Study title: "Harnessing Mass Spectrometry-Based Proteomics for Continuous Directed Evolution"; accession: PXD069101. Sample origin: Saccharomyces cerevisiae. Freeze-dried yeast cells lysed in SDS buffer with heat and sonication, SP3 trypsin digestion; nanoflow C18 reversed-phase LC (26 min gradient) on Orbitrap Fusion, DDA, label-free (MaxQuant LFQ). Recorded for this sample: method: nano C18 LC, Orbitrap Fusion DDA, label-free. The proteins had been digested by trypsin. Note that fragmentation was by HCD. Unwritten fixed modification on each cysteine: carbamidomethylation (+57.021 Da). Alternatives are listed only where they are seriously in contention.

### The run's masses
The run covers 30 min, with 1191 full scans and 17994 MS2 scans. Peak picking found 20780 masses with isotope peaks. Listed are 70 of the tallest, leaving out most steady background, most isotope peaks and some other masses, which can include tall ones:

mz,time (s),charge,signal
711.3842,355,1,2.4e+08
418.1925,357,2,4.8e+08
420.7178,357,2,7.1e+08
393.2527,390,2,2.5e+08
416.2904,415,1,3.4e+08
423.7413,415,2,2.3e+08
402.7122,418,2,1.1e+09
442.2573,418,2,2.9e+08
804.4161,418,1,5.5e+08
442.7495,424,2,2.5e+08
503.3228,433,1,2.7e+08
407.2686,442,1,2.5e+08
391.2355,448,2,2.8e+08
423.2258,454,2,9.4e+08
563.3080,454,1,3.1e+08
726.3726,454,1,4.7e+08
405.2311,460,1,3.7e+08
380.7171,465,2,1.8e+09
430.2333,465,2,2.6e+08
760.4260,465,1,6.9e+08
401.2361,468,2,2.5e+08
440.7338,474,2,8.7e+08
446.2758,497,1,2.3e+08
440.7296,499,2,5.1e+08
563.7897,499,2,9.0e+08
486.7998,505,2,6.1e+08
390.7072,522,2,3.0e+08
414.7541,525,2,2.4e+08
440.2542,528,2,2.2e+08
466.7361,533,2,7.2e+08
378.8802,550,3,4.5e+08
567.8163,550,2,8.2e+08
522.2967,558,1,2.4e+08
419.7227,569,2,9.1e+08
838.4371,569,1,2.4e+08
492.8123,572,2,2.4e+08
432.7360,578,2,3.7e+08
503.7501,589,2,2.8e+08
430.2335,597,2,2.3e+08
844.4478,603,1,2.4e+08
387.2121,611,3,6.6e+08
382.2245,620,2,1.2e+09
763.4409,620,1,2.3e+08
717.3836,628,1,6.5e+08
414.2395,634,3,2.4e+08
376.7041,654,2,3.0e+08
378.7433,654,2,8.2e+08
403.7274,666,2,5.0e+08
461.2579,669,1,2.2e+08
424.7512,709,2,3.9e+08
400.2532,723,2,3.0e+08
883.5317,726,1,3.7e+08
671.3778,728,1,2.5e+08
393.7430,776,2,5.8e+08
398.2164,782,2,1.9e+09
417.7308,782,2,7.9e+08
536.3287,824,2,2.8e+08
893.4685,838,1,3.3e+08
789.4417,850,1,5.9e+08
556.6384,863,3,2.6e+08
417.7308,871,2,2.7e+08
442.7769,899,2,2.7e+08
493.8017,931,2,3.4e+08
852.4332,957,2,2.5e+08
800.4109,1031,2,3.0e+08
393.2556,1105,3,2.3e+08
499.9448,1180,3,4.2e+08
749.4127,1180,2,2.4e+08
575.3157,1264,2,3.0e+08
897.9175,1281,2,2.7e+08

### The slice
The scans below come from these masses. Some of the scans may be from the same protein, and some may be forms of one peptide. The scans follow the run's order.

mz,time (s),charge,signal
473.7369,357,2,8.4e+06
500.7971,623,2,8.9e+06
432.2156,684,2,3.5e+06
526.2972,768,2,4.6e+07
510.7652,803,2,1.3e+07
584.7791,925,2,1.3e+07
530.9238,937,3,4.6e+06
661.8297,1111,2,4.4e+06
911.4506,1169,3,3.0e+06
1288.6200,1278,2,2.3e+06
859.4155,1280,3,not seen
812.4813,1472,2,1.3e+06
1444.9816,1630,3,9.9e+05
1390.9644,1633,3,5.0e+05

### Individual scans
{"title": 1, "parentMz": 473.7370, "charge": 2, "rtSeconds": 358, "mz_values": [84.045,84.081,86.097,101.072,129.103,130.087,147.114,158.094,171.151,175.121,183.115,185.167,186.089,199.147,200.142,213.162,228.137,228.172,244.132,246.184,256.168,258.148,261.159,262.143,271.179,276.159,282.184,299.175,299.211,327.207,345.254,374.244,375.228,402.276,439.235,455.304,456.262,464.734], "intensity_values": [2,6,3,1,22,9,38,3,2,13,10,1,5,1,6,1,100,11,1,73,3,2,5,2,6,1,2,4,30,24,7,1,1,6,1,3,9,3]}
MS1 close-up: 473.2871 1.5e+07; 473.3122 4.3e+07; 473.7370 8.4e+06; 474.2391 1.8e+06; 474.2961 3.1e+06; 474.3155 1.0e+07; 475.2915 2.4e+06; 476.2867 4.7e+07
Fragment assignments: 147.114 y1; 129.103 y1-H2O; 130.087 y1-NH3; 84.081 imm(K-NH3); 464.734 parent-H2O++; 258.148 y2-H2O; 84.045 imm(E-H2O); 276.159 y2; 101.072 a1; 375.228 y3
Proposed peptide: QSNNQVEK
ID confidence: strong

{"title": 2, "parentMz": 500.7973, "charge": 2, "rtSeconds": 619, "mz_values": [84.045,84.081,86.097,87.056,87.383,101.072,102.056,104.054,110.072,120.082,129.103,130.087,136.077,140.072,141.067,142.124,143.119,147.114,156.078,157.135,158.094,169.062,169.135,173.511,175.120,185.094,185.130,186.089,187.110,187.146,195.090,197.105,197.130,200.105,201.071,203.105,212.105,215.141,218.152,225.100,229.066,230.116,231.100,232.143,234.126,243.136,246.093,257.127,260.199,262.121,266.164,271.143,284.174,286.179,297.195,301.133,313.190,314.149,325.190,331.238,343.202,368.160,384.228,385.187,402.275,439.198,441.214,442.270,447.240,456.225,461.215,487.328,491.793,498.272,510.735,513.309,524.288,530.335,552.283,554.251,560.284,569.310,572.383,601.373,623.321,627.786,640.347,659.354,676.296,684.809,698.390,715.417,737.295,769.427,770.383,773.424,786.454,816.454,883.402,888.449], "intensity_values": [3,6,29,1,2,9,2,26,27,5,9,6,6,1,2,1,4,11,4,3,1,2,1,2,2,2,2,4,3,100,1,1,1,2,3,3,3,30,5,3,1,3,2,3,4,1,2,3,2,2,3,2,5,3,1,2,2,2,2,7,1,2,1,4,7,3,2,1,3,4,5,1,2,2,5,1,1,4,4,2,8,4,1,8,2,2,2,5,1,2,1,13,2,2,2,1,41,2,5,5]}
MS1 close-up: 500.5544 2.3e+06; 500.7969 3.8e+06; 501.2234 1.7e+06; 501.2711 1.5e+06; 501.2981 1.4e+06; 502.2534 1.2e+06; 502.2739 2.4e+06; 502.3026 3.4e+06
Fragment assignments: 187.146 a2; 786.454 y8; 215.141 b2; 86.097 imm(L/I); 715.417 y7; 147.114 y1; 129.103 y1-H2O; 101.072 imm(Q); 601.373 y6; 331.238 y3; 402.275 y4; 84.081 imm(K-NH3); 130.087 y1-NH3; 218.152 y2; 385.187 ANAQ internal; 186.089 AN internal; 530.335 y5; 84.045 imm(Q-NH3); 286.179 b3; 257.127 ANA internal; 157.135 LA-CO internal; 185.130 LA internal; 769.427 y8-NH3; 491.793 parent-H2O++; 271.143 AQA internal; 313.190 QAL internal; 200.105 AQ internal; 314.149 NAQ internal; 87.056 imm(N); 513.309 y5-NH3; 384.228 AQAL internal; 197.130 b2-H2O; 698.390 y7-NH3; 158.094 AN-CO internal
Proposed peptide: TLANAQALAK
ID confidence: very strong

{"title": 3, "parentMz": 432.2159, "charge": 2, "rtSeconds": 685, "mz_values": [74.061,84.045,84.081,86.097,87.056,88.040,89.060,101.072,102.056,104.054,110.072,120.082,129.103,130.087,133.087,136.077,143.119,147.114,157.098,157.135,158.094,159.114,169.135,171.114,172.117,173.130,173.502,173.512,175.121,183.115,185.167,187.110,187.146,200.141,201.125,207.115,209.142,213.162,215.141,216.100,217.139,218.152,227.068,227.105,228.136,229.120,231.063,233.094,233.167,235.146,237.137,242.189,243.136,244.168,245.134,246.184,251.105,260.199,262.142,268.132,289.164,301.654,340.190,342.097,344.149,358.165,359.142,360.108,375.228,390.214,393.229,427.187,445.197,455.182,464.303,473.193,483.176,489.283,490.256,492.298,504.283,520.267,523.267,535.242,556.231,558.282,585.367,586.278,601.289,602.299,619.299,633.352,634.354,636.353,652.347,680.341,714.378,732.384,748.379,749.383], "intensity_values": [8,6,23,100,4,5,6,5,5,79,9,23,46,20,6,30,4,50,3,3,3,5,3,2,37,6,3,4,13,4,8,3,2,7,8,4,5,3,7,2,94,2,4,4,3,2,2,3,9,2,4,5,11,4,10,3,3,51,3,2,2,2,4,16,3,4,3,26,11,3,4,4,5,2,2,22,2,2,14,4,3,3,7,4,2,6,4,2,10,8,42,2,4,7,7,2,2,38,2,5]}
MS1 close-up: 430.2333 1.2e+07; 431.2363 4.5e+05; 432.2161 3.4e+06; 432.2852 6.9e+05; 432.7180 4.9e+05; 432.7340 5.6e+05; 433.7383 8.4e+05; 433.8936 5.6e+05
Fragment assignments: 86.097 imm(L/I); 217.139 a2; 104.054 imm(M); 260.199 y2; 147.114 y1; 129.103 y1-H2O; 619.299 y5; 732.384 y6; 360.108 EDD internal; 84.081 imm(K-NH3); 473.193 LEDD internal; 130.087 y1-NH3; 342.097 EDD-H2O internal; 490.256 y4; 243.136 LE internal; 375.228 y3; 601.289 y5-H2O; 245.134 b2; 201.125 DI-CO internal; 215.141 LE-CO internal; 84.045 imm(E-H2O); 88.040 imm(D); 242.189 y2-H2O; 102.056 imm(E); 358.165 LED internal; 344.149 DDI internal; 229.120 DI internal; 231.063 DD internal; 714.378 y6-H2O
Proposed peptide: MLEDDIK
ID confidence: very strong

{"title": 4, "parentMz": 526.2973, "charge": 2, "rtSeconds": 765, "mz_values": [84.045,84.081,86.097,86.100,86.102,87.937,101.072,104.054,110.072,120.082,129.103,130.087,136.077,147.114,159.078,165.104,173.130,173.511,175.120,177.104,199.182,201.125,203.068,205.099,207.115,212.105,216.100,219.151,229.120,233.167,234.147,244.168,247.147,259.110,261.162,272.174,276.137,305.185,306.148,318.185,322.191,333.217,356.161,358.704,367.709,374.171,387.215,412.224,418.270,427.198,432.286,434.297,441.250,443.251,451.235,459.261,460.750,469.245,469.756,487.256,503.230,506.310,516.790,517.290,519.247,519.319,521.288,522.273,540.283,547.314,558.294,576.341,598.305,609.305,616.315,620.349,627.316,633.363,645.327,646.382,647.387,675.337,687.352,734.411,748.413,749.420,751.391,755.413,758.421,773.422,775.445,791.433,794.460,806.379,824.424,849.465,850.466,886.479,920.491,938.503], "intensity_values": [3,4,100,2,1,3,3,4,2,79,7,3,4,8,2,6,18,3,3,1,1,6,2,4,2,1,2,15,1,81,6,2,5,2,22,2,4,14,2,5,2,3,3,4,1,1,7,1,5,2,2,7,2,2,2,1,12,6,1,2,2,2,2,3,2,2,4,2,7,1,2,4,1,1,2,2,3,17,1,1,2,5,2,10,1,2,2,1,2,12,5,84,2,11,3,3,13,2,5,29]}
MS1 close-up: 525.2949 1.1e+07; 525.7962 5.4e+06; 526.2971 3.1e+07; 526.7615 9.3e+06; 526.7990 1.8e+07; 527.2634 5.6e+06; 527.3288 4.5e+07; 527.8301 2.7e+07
Fragment assignments: 86.097 imm(L/I); 791.433 y9; 233.167 a2; 120.082 imm(F); 938.503 y10; 261.162 b2; 633.363 y7; 305.185 y3; 773.422 y9-H2O; 460.750 y10-H2O++; 734.411 y8; 147.114 y1; 129.103 y1-H2O; 387.215 y9-H2O++; 234.147 y2; 920.491 y10-H2O; 318.185 b3; 418.270 y4; 576.341 y6; 358.704 y8-H2O++; 205.099 FG internal; 84.081 imm(K-NH3); 130.087 y1-NH3; 517.290 parent-H2O++; 159.078 GT internal; 616.315 b7-H2O; 306.148 FGT internal; 519.319 y5; 216.100 GTG internal; 177.104 FG-CO internal; 469.756 y10++; 367.709 y8++
Proposed peptide: IFGTGGTIASK
ID confidence: very strong

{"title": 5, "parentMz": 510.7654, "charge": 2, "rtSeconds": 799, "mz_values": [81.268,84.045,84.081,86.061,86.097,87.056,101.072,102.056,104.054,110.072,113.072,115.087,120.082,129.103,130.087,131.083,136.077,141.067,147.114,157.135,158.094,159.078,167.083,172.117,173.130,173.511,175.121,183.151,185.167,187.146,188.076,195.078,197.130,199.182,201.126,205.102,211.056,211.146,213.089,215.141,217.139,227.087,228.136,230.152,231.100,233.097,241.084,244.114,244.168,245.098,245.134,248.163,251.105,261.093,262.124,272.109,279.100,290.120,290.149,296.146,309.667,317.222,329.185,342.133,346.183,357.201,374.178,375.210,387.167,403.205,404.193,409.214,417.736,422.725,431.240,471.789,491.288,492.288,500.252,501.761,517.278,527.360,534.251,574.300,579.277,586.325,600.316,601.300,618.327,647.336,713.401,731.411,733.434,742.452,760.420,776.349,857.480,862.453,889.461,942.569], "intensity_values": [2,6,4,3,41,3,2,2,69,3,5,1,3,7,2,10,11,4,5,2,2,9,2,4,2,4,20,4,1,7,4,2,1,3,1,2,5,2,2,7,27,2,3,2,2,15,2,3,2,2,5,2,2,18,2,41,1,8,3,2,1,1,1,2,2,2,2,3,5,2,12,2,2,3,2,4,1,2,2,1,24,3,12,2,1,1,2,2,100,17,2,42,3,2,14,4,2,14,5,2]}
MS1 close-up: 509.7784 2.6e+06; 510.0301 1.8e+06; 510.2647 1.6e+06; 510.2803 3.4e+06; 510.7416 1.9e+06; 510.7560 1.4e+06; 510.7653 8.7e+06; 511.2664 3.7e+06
Fragment assignments: 618.327 y5; 104.054 imm(M); 731.411 y6; 86.097 imm(L/I); 272.109 b3-H2O; 217.139 MI-CO internal; 517.278 y4; 175.121 y1; 233.097 TM internal; 862.453 y7; 404.193 y3; 131.083 a2; 159.078 b2; 290.120 b3; 215.141 IT internal; 187.146 IT-CO internal; 245.134 MI internal; 387.167 y3-NH3; 141.067 b2-H2O; 87.056 imm(N); 290.149 y2; 375.210 a4; 228.136 LN internal; 422.725 y7-H2O++; 346.183 TMI internal; 601.300 y5-NH3; 357.201 y6-H2O++; 713.401 y6-H2O; 500.252 y4-NH3; 262.124 a3; 205.102 TM-CO internal; 600.316 y5-H2O; 158.094 y1-NH3; 403.205 b4; 309.667 y5++; 329.185 TLN internal; 197.130 IT-H2O internal; 501.761 parent-H2O++
Proposed peptide: GTMITLNDR
ID confidence: very strong

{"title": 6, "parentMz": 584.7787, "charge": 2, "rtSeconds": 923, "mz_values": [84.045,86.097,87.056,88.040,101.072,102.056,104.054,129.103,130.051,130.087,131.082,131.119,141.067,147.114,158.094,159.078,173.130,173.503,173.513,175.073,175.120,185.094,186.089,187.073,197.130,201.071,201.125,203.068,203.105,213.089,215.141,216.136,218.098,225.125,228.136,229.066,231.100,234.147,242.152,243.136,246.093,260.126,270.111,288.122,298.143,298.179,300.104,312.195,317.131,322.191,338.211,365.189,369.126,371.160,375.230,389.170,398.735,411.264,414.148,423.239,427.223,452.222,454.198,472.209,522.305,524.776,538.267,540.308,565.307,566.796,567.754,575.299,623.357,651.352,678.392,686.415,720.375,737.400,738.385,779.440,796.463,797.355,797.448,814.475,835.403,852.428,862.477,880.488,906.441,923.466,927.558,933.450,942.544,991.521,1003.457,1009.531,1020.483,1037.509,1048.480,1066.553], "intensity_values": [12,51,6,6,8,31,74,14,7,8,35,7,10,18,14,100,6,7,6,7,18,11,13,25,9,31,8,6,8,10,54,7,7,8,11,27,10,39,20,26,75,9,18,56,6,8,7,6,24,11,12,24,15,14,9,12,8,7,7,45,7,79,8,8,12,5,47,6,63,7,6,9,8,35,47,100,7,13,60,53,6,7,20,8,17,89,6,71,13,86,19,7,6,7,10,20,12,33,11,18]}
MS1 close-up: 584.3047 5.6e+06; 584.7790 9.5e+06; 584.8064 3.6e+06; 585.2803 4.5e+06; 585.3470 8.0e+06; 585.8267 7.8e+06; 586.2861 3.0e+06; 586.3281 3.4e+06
Fragment assignments: 852.428 y7; 923.466 y8; 246.093 b2; 104.054 imm(M); 738.385 y6; 86.097 imm(L/I); 538.267 y4; 423.239 y3; 651.352 y5; 1037.509 y9; 229.066 b2-NH3; 317.131 b3; 175.120 y1; 835.403 y7-NH3; 158.094 y1-NH3; 906.441 y8-NH3; 1020.483 y9-NH3; 322.191 y2; 300.104 b3-NH3; 218.098 a2; 720.375 y6-H2O; 414.148 b4-NH3; 87.056 imm(N); 88.040 imm(D)
Proposed peptide: MNANSLDTFR
ID confidence: very strong
Probable co-eluting peptide: EILQPTIVEK (2+, m/z 585.35): 147.114 y1; 243.136 b2; 375.230 y3; 686.415 y6; 814.475 y7; 927.558 y8

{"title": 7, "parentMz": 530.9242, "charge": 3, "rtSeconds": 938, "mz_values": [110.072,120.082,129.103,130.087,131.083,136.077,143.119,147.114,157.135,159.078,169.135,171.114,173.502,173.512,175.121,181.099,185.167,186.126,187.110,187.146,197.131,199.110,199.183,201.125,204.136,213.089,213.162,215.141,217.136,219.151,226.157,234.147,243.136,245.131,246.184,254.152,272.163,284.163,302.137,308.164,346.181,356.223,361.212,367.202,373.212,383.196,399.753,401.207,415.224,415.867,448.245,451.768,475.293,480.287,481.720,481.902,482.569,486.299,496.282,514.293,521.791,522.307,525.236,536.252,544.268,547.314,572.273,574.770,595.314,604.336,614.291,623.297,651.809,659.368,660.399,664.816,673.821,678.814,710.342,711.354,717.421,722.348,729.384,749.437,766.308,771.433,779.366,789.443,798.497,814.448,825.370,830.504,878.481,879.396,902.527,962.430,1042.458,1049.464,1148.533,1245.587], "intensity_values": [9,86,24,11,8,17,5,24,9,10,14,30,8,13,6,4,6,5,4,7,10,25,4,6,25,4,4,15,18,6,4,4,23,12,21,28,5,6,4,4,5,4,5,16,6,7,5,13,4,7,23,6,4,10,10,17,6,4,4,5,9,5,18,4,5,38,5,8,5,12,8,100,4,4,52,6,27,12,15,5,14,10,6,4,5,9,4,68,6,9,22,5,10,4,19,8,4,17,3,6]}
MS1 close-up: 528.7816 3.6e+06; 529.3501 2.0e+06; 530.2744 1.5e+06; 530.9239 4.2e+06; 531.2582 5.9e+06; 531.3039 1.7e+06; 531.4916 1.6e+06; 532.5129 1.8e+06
Fragment assignments: 623.297 y11++; 120.082 imm(F); 673.821 y12++; 204.136 y2; 147.114 y1; 129.103 y1-H2O; 825.370 y7; 525.236 y9++; 217.136 a2; 136.077 imm(Y); 1049.464 y9; 481.902 y13+++; 367.202 y3; 710.342 y6; 245.131 b2; 130.087 y1-NH3; 480.287 y4; 481.720 y8++; 722.348 y13++; 110.072 imm(H); 962.430 y8; 574.770 y10++; 614.291 y11-H2O++; 415.867 y11+++; 1245.587 y11; 664.816 y12-H2O++; 284.163 PVS internal; 595.314 y5; 346.181 b3; 186.126 y2-H2O; 536.252 PVSHN(deam) internal; 187.110 y2-NH3; 1148.533 y10
Proposed peptide: FPTPVSHN(deam)DDLYGK
ID confidence: very strong

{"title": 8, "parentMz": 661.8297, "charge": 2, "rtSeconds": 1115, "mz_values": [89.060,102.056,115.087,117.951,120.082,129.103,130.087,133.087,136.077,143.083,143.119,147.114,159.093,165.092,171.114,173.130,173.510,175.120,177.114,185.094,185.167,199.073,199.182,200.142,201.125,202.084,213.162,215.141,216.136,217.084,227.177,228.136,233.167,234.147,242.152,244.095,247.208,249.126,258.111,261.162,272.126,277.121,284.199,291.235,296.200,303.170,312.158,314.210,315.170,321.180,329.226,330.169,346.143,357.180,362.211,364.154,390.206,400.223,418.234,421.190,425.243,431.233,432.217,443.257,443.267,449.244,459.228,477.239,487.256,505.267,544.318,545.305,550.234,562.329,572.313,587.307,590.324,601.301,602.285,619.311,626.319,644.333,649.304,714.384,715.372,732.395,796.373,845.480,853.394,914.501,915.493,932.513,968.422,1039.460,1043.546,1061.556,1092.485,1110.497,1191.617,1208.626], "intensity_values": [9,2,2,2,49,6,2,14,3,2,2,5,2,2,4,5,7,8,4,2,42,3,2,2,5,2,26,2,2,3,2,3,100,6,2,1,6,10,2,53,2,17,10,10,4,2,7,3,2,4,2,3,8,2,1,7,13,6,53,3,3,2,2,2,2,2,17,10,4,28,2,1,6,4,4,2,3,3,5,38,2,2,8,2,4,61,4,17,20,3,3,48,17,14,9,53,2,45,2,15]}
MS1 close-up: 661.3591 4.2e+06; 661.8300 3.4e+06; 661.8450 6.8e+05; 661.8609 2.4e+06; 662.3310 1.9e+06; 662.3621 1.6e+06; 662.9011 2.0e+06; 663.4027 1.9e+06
Fragment assignments: 120.082 imm(F); 1110.497 y10; 185.167 a2; 213.162 b2; 853.394 y7; 968.422 y8; 1039.460 y9; 284.199 b3; 649.304 y5; 175.120 y1; 550.234 y4; 796.373 y6; 421.190 y3; 258.111 AAD internal; 1092.485 y10-H2O; 242.152 VAA internal; 357.180 VAAD internal; 102.056 imm(E); 244.095 ADG internal
Proposed peptide: IVAADGFVEMDR
ID confidence: very strong

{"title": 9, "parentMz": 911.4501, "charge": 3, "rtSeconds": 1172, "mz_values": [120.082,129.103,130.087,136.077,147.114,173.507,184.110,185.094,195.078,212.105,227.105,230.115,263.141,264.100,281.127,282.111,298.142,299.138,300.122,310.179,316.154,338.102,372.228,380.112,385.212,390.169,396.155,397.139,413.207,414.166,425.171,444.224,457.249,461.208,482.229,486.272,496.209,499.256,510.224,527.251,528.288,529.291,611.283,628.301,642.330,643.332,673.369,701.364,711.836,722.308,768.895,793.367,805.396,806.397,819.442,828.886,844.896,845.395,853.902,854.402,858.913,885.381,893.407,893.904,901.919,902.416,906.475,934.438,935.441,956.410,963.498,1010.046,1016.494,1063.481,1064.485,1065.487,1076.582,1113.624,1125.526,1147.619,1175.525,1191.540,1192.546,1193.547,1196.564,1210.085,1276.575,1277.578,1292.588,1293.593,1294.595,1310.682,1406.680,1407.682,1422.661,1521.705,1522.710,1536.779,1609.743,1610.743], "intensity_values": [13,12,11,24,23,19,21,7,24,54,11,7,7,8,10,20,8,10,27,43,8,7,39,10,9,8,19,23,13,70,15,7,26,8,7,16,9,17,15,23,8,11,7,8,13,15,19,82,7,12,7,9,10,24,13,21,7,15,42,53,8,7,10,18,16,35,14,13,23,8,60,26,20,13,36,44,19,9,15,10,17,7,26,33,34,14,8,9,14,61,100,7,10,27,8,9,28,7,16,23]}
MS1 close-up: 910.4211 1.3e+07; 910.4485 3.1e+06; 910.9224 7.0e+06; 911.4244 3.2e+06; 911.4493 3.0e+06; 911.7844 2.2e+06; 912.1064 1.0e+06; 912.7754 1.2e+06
Fragment assignments: 701.364 b7; 963.498 y9; 372.228 y3; 1196.564 b12; 136.077 imm(Y); 147.114 y1; 828.886 b16++; 1016.494 y19++; 1076.582 y10; 673.369 a7; 486.272 y4; 425.171 PPDD internal; 1125.526 b11; 906.475 y8; 819.442 y7; 129.103 y1-H2O; 130.087 y1-NH3; 1147.619 y11; 793.367 b15++; 496.209 PPDDA internal; 461.208 APEY internal; 390.169 PEY internal; 1422.661 b14; 298.142 APE internal; 768.895 y14++; 444.224 b4; 1310.682 y12; 1536.779 y14; 711.836 b14++
Proposed peptide: RTADGTVPPDDAPEYAIGSGYLNPQK
ID confidence: very strong

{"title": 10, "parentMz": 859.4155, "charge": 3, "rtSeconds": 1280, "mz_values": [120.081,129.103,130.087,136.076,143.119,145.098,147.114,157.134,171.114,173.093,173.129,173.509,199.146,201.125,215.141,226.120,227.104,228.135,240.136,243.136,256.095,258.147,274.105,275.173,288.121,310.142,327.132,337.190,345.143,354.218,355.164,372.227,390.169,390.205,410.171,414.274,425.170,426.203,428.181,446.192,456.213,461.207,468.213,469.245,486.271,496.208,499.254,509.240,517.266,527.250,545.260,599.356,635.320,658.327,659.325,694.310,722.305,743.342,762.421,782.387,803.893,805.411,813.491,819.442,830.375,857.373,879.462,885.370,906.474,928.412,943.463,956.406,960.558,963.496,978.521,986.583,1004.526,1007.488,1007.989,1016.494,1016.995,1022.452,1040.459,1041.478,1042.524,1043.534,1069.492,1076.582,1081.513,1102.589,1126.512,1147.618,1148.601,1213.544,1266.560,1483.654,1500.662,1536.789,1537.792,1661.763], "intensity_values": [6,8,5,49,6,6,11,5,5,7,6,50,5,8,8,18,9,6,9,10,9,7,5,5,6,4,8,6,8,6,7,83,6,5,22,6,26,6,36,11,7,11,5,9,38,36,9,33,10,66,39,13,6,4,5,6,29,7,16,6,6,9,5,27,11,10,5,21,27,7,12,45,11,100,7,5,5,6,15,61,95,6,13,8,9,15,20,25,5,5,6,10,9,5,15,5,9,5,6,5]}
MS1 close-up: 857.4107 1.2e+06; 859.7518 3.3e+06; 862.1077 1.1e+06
Compared with scan 9, the neutral mass is about 156.10 Da lighter. Shared peaks include that scan's y4, y7, y8, y9, y10, y11, y14 and y19++. Shifted by that mass: scan 9's b4 to 288.121 (b3 here), b7 to 545.260 (b6 here), b12 to 1040.459 (b11 here), b14 to 1266.560 (b13 here).
Fragment assignments: 963.496 y9; 1016.995 y19++ M+1; 372.227 y3; 527.250 b6-H2O; 1016.494 y19++; 136.076 imm(Y); 545.260 b6; 486.271 y4; 428.181 b5-H2O; 496.208 PPDDA internal; 819.442 y7; 906.474 y8; 425.170 PPDD internal; 1076.582 y10; 226.120 PQ internal; 762.421 y6; 1266.560 b13; 1007.989 y19-NH3++; 1040.459 b11; 599.356 y5; 446.192 b5; 147.114 y1; 461.207 APEY internal; 517.266 a6; 1147.618 y11; 227.104 PE internal; 1500.662 b15; 469.245 y4-NH3; 256.095 DGT-H2O internal; 201.125 TV internal; 129.103 y1-H2O; 345.143 b4; 327.132 b4-H2O; 173.093 b2; 258.147 y2-NH3; 1007.488 y19-H2O++; 1537.792 y14 M+1; 173.129 TV-CO internal; 390.169 PEY internal; 288.121 b3; 354.218 y3-H2O; 145.098 a2; 1022.452 b11-H2O; 143.119 IG-CO internal; 228.135 LN internal; 130.087 y1-NH3; 1536.789 y14; 274.105 DGT internal; 275.173 y2; 171.114 IG internal; 310.142 PPD internal
Proposed peptide: TADGTVPPDDAPEYAIGSGYLNPQK
ID confidence: very strong

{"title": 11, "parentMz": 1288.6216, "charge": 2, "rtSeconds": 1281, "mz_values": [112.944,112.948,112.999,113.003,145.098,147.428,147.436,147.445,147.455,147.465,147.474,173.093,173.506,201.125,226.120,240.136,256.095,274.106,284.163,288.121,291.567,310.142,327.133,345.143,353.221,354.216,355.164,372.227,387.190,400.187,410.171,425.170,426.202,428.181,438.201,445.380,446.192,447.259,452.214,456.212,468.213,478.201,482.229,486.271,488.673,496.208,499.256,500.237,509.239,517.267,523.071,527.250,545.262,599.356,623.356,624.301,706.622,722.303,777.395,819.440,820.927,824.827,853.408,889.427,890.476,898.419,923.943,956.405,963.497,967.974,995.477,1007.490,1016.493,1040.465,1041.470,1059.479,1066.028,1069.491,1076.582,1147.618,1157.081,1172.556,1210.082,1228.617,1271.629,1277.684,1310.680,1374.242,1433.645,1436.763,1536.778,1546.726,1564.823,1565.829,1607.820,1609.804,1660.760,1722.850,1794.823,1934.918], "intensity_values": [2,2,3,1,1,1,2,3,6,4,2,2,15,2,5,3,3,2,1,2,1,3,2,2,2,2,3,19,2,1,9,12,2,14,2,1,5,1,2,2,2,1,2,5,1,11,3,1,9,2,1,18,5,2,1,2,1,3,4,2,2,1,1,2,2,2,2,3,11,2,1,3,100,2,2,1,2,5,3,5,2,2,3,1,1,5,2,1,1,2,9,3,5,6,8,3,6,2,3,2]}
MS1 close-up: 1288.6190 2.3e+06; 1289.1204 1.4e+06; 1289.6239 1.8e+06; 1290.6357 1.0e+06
Same neutral mass as scan 10, in a different charge state and at about the same time. Recurring here: scan 10's y4, y5, y7, y9, y10, y11, y14 and y19++.
Fragment assignments: 1016.493 y19++; 372.227 y3; 527.250 b6-H2O; 428.181 b5-H2O; 425.170 PPDD internal; 496.208 PPDDA internal; 963.497 y9; 1536.778 y14; 1607.820 y15; 545.262 b6; 226.120 PQ internal; 446.192 b5; 1147.618 y11; 486.271 y4; 1076.582 y10; 1007.490 y19-H2O++; 310.142 PPD internal; 256.095 DGT-H2O internal; 819.440 y7; 327.133 b4-H2O; 1722.850 y16; 967.974 y18++; 1934.918 y18; 288.121 b3; 517.267 a6; 1041.470 b11 M+1; 201.125 TV internal; 599.356 y5; 1066.028 y20++; 345.143 b4; 624.301 b7-H2O; 1310.680 y12; 1040.465 b11; 354.216 y3-H2O; 274.106 DGT internal; 173.093 b2; 853.408 y16-NH3++; 145.098 a2
Proposed peptide: TADGTVPPDDAPEYAIGSGYLNPQK
ID confidence: very strong

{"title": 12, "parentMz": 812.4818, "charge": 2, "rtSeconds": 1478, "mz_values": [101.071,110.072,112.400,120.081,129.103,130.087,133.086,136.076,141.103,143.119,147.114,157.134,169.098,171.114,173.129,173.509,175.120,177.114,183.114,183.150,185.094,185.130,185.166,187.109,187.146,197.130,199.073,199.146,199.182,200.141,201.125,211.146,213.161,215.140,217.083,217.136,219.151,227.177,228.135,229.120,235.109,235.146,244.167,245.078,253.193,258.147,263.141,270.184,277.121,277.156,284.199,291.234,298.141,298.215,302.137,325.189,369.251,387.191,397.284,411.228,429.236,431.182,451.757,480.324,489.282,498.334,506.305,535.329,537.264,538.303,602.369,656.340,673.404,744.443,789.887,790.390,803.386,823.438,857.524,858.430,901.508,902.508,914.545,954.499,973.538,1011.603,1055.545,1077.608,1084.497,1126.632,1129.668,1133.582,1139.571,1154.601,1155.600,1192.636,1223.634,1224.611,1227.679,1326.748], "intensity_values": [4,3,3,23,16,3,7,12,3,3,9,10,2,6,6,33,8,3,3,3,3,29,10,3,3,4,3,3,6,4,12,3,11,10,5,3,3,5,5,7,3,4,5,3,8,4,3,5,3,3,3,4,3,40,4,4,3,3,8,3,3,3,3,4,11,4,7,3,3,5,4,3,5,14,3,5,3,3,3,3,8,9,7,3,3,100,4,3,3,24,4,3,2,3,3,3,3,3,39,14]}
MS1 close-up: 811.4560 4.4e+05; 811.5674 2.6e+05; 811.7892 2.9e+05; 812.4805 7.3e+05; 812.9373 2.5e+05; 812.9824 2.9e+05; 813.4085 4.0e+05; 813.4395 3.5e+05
Fragment assignments: 1011.603 y11; 298.215 b3; 1227.679 y13; 185.130 b2; 1126.632 y12; 1326.748 y14; 744.443 y8; 201.125 VT internal; 213.161 IV internal; 489.282 y5; 157.134 a2; 185.166 IV-CO internal; 397.284 b4; 175.120 y1; 506.305 y11++; 914.545 y10; 199.182 LI-CO internal; 173.129 VT-CO internal; 171.114 GI internal; 673.404 y7; 217.083 TD internal; 227.177 LI internal; 498.334 b5; 258.147 GLS internal; 480.324 b5-H2O; 602.369 y6; 284.199 IGL internal; 183.114 VT-H2O internal; 199.073 TD-H2O internal; 143.119 GI-CO internal; 369.251 IAAI internal; 857.524 y9; 429.236 IVTD internal
Proposed peptide: ALIVTDPGIAAIGLSGR
ID confidence: very strong

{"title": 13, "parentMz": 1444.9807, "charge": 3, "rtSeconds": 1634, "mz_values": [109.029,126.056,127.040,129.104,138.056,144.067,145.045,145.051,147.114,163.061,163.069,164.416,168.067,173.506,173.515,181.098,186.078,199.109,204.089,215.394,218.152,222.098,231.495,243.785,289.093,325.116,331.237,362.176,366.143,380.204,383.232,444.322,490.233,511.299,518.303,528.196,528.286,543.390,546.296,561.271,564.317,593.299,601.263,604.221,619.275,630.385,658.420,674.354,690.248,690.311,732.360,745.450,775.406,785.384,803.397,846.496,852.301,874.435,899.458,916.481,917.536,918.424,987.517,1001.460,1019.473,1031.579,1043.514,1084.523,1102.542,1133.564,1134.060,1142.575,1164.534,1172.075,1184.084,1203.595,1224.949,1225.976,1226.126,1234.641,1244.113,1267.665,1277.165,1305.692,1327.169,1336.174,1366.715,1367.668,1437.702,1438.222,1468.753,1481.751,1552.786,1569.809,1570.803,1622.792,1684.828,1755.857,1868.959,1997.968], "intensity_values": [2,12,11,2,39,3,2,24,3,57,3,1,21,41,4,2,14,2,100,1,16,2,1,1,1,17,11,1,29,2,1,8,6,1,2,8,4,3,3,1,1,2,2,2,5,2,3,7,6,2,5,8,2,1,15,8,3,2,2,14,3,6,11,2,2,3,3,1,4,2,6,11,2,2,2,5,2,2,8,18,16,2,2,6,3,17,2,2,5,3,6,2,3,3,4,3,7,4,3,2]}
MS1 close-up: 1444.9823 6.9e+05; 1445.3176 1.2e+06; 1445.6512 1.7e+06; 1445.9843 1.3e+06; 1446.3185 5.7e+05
Fragment assignments: 204.089 oxonium HexNAc; 138.056 oxonium HexNAc fragment; 366.143 oxonium HexHexNAc; 168.067 oxonium HexNAc-2H2O; 1234.641 Y0++; 1336.174 Y1++; 218.152 y2; 803.397 b7; 186.078 oxonium HexNAc-H2O; 916.481 b8; 331.237 y3; 987.517 b9; 1142.575 y21++; 444.322 y4; 528.196 oxonium Hex2HexNAc; 846.496 y8; 745.450 y7; 674.354 b6; 490.233 PTYQ internal; 1134.060 y21-NH3++; 732.360 PTYQEL internal; 1203.595 b11; 619.275 PTYQE internal; 1437.702 b13; 1102.542 b10; 528.286 b5-H2O; 144.067 oxonium HexNAc fragment; 543.390 y5; 917.536 y9; 546.296 b5; 1031.579 y10; 1622.792 b15; 147.114 y1; 658.420 y6; 1552.786 y15; 1043.514 y19++; 775.406 a7; 1366.715 y13; 1133.564 y21-H2O++; 199.109 PT internal; 181.098 PT-H2O internal; 1481.751 y14; 899.458 b8-NH3; 129.104 y1-H2O; 518.303 a5; 785.384 b7-H2O; 362.176 PTY internal; 1084.523 b10-H2O; 383.232 b4
Proposed peptide: LAPTYQELADTYANATSDVLIAK carrying about 1865 Da of N-glycan of unsettled composition
ID confidence: strong

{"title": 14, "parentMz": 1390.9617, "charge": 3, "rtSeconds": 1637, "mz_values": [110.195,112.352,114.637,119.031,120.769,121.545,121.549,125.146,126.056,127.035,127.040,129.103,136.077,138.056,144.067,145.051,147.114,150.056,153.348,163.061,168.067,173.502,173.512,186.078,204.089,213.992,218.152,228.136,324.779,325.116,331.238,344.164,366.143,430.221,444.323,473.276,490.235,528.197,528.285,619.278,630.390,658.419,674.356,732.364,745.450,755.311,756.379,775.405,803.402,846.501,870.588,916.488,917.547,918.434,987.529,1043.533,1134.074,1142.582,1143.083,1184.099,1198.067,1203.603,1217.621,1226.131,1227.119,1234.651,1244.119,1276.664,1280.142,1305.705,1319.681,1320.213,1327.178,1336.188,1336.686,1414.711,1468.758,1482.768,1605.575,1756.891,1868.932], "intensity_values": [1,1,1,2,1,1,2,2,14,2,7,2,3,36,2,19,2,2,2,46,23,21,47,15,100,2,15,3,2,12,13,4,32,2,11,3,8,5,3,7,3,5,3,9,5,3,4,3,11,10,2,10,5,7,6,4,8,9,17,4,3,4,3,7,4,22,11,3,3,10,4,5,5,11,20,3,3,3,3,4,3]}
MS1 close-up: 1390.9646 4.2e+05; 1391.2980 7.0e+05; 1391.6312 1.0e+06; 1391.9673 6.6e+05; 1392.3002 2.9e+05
Fragment assignments: 204.089 oxonium HexNAc; 138.056 oxonium HexNAc fragment; 366.143 oxonium HexHexNAc; 168.067 oxonium HexNAc-2H2O; 1234.651 Y0++; 1336.686 Y1++ M+1; 1143.083 y21++ M+1; 186.078 oxonium HexNAc-H2O; 218.152 y2; 331.238 y3; 1336.188 Y1++; 803.402 b7; 444.323 y4; 916.488 b8; 846.501 y8; 1142.582 y21++; 732.364 PTYQEL internal; 1134.074 y21-NH3++; 490.235 PTYQ internal; 619.278 PTYQE internal; 987.529 b9; 917.547 y9; 658.419 y6; 745.450 y7; 528.197 oxonium Hex2HexNAc; 1203.603 b11; 1043.533 y19++; 674.356 b6; 136.077 imm(Y); 775.405 a7; 528.285 b5-H2O; 129.103 y1-H2O; 147.114 y1; 144.067 oxonium HexNAc fragment
Proposed peptide: LAPTYQELADTYANATSDVLIAK, glycosylated (about 1703 Da of glycan, composition uncertain)
ID confidence: strong

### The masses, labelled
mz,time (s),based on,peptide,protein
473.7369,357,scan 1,QSNNQVEK,SSS1
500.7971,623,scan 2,TLANAQALAK,LYS9
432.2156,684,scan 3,MLEDDIK,RLI1
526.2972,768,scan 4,IFGTGGTIASK,ASP3-3
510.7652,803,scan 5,GTMITLNDR,ASP3-3
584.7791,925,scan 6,MNANSLDTFR,ASP3-3
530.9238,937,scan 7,FPTPVSHN(deam)DDLYGK,RPL1A
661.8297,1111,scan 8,IVAADGFVEMDR,PTC2 (or a close relative)
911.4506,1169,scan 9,RTADGTVPPDDAPEYAIGSGYLNPQK,ASP3-3
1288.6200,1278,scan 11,TADGTVPPDDAPEYAIGSGYLNPQK,ASP3-3
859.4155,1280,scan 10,TADGTVPPDDAPEYAIGSGYLNPQK,ASP3-3
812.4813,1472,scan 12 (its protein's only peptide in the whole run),ALIVTDPGIAAIGLSGR,ADH4 (rests on one peptide)
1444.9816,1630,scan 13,LAPTYQELADTYANATSDVLIAK carrying about 1865 Da of N-glycan of unsettled composition,PDI1
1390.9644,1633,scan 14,"LAPTYQELADTYANATSDVLIAK with an N-glycan of about 1703 Da, composition not settled",PDI1

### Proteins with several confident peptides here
- Scans 4, 5, 6, 9, 10 and 11: 5 peptides of L-asparaginase 2-3 (ASP3-3, P0CX78). These scans cover residues 37-47, 178-186, 196-205 and 309-334 of its 362 residues.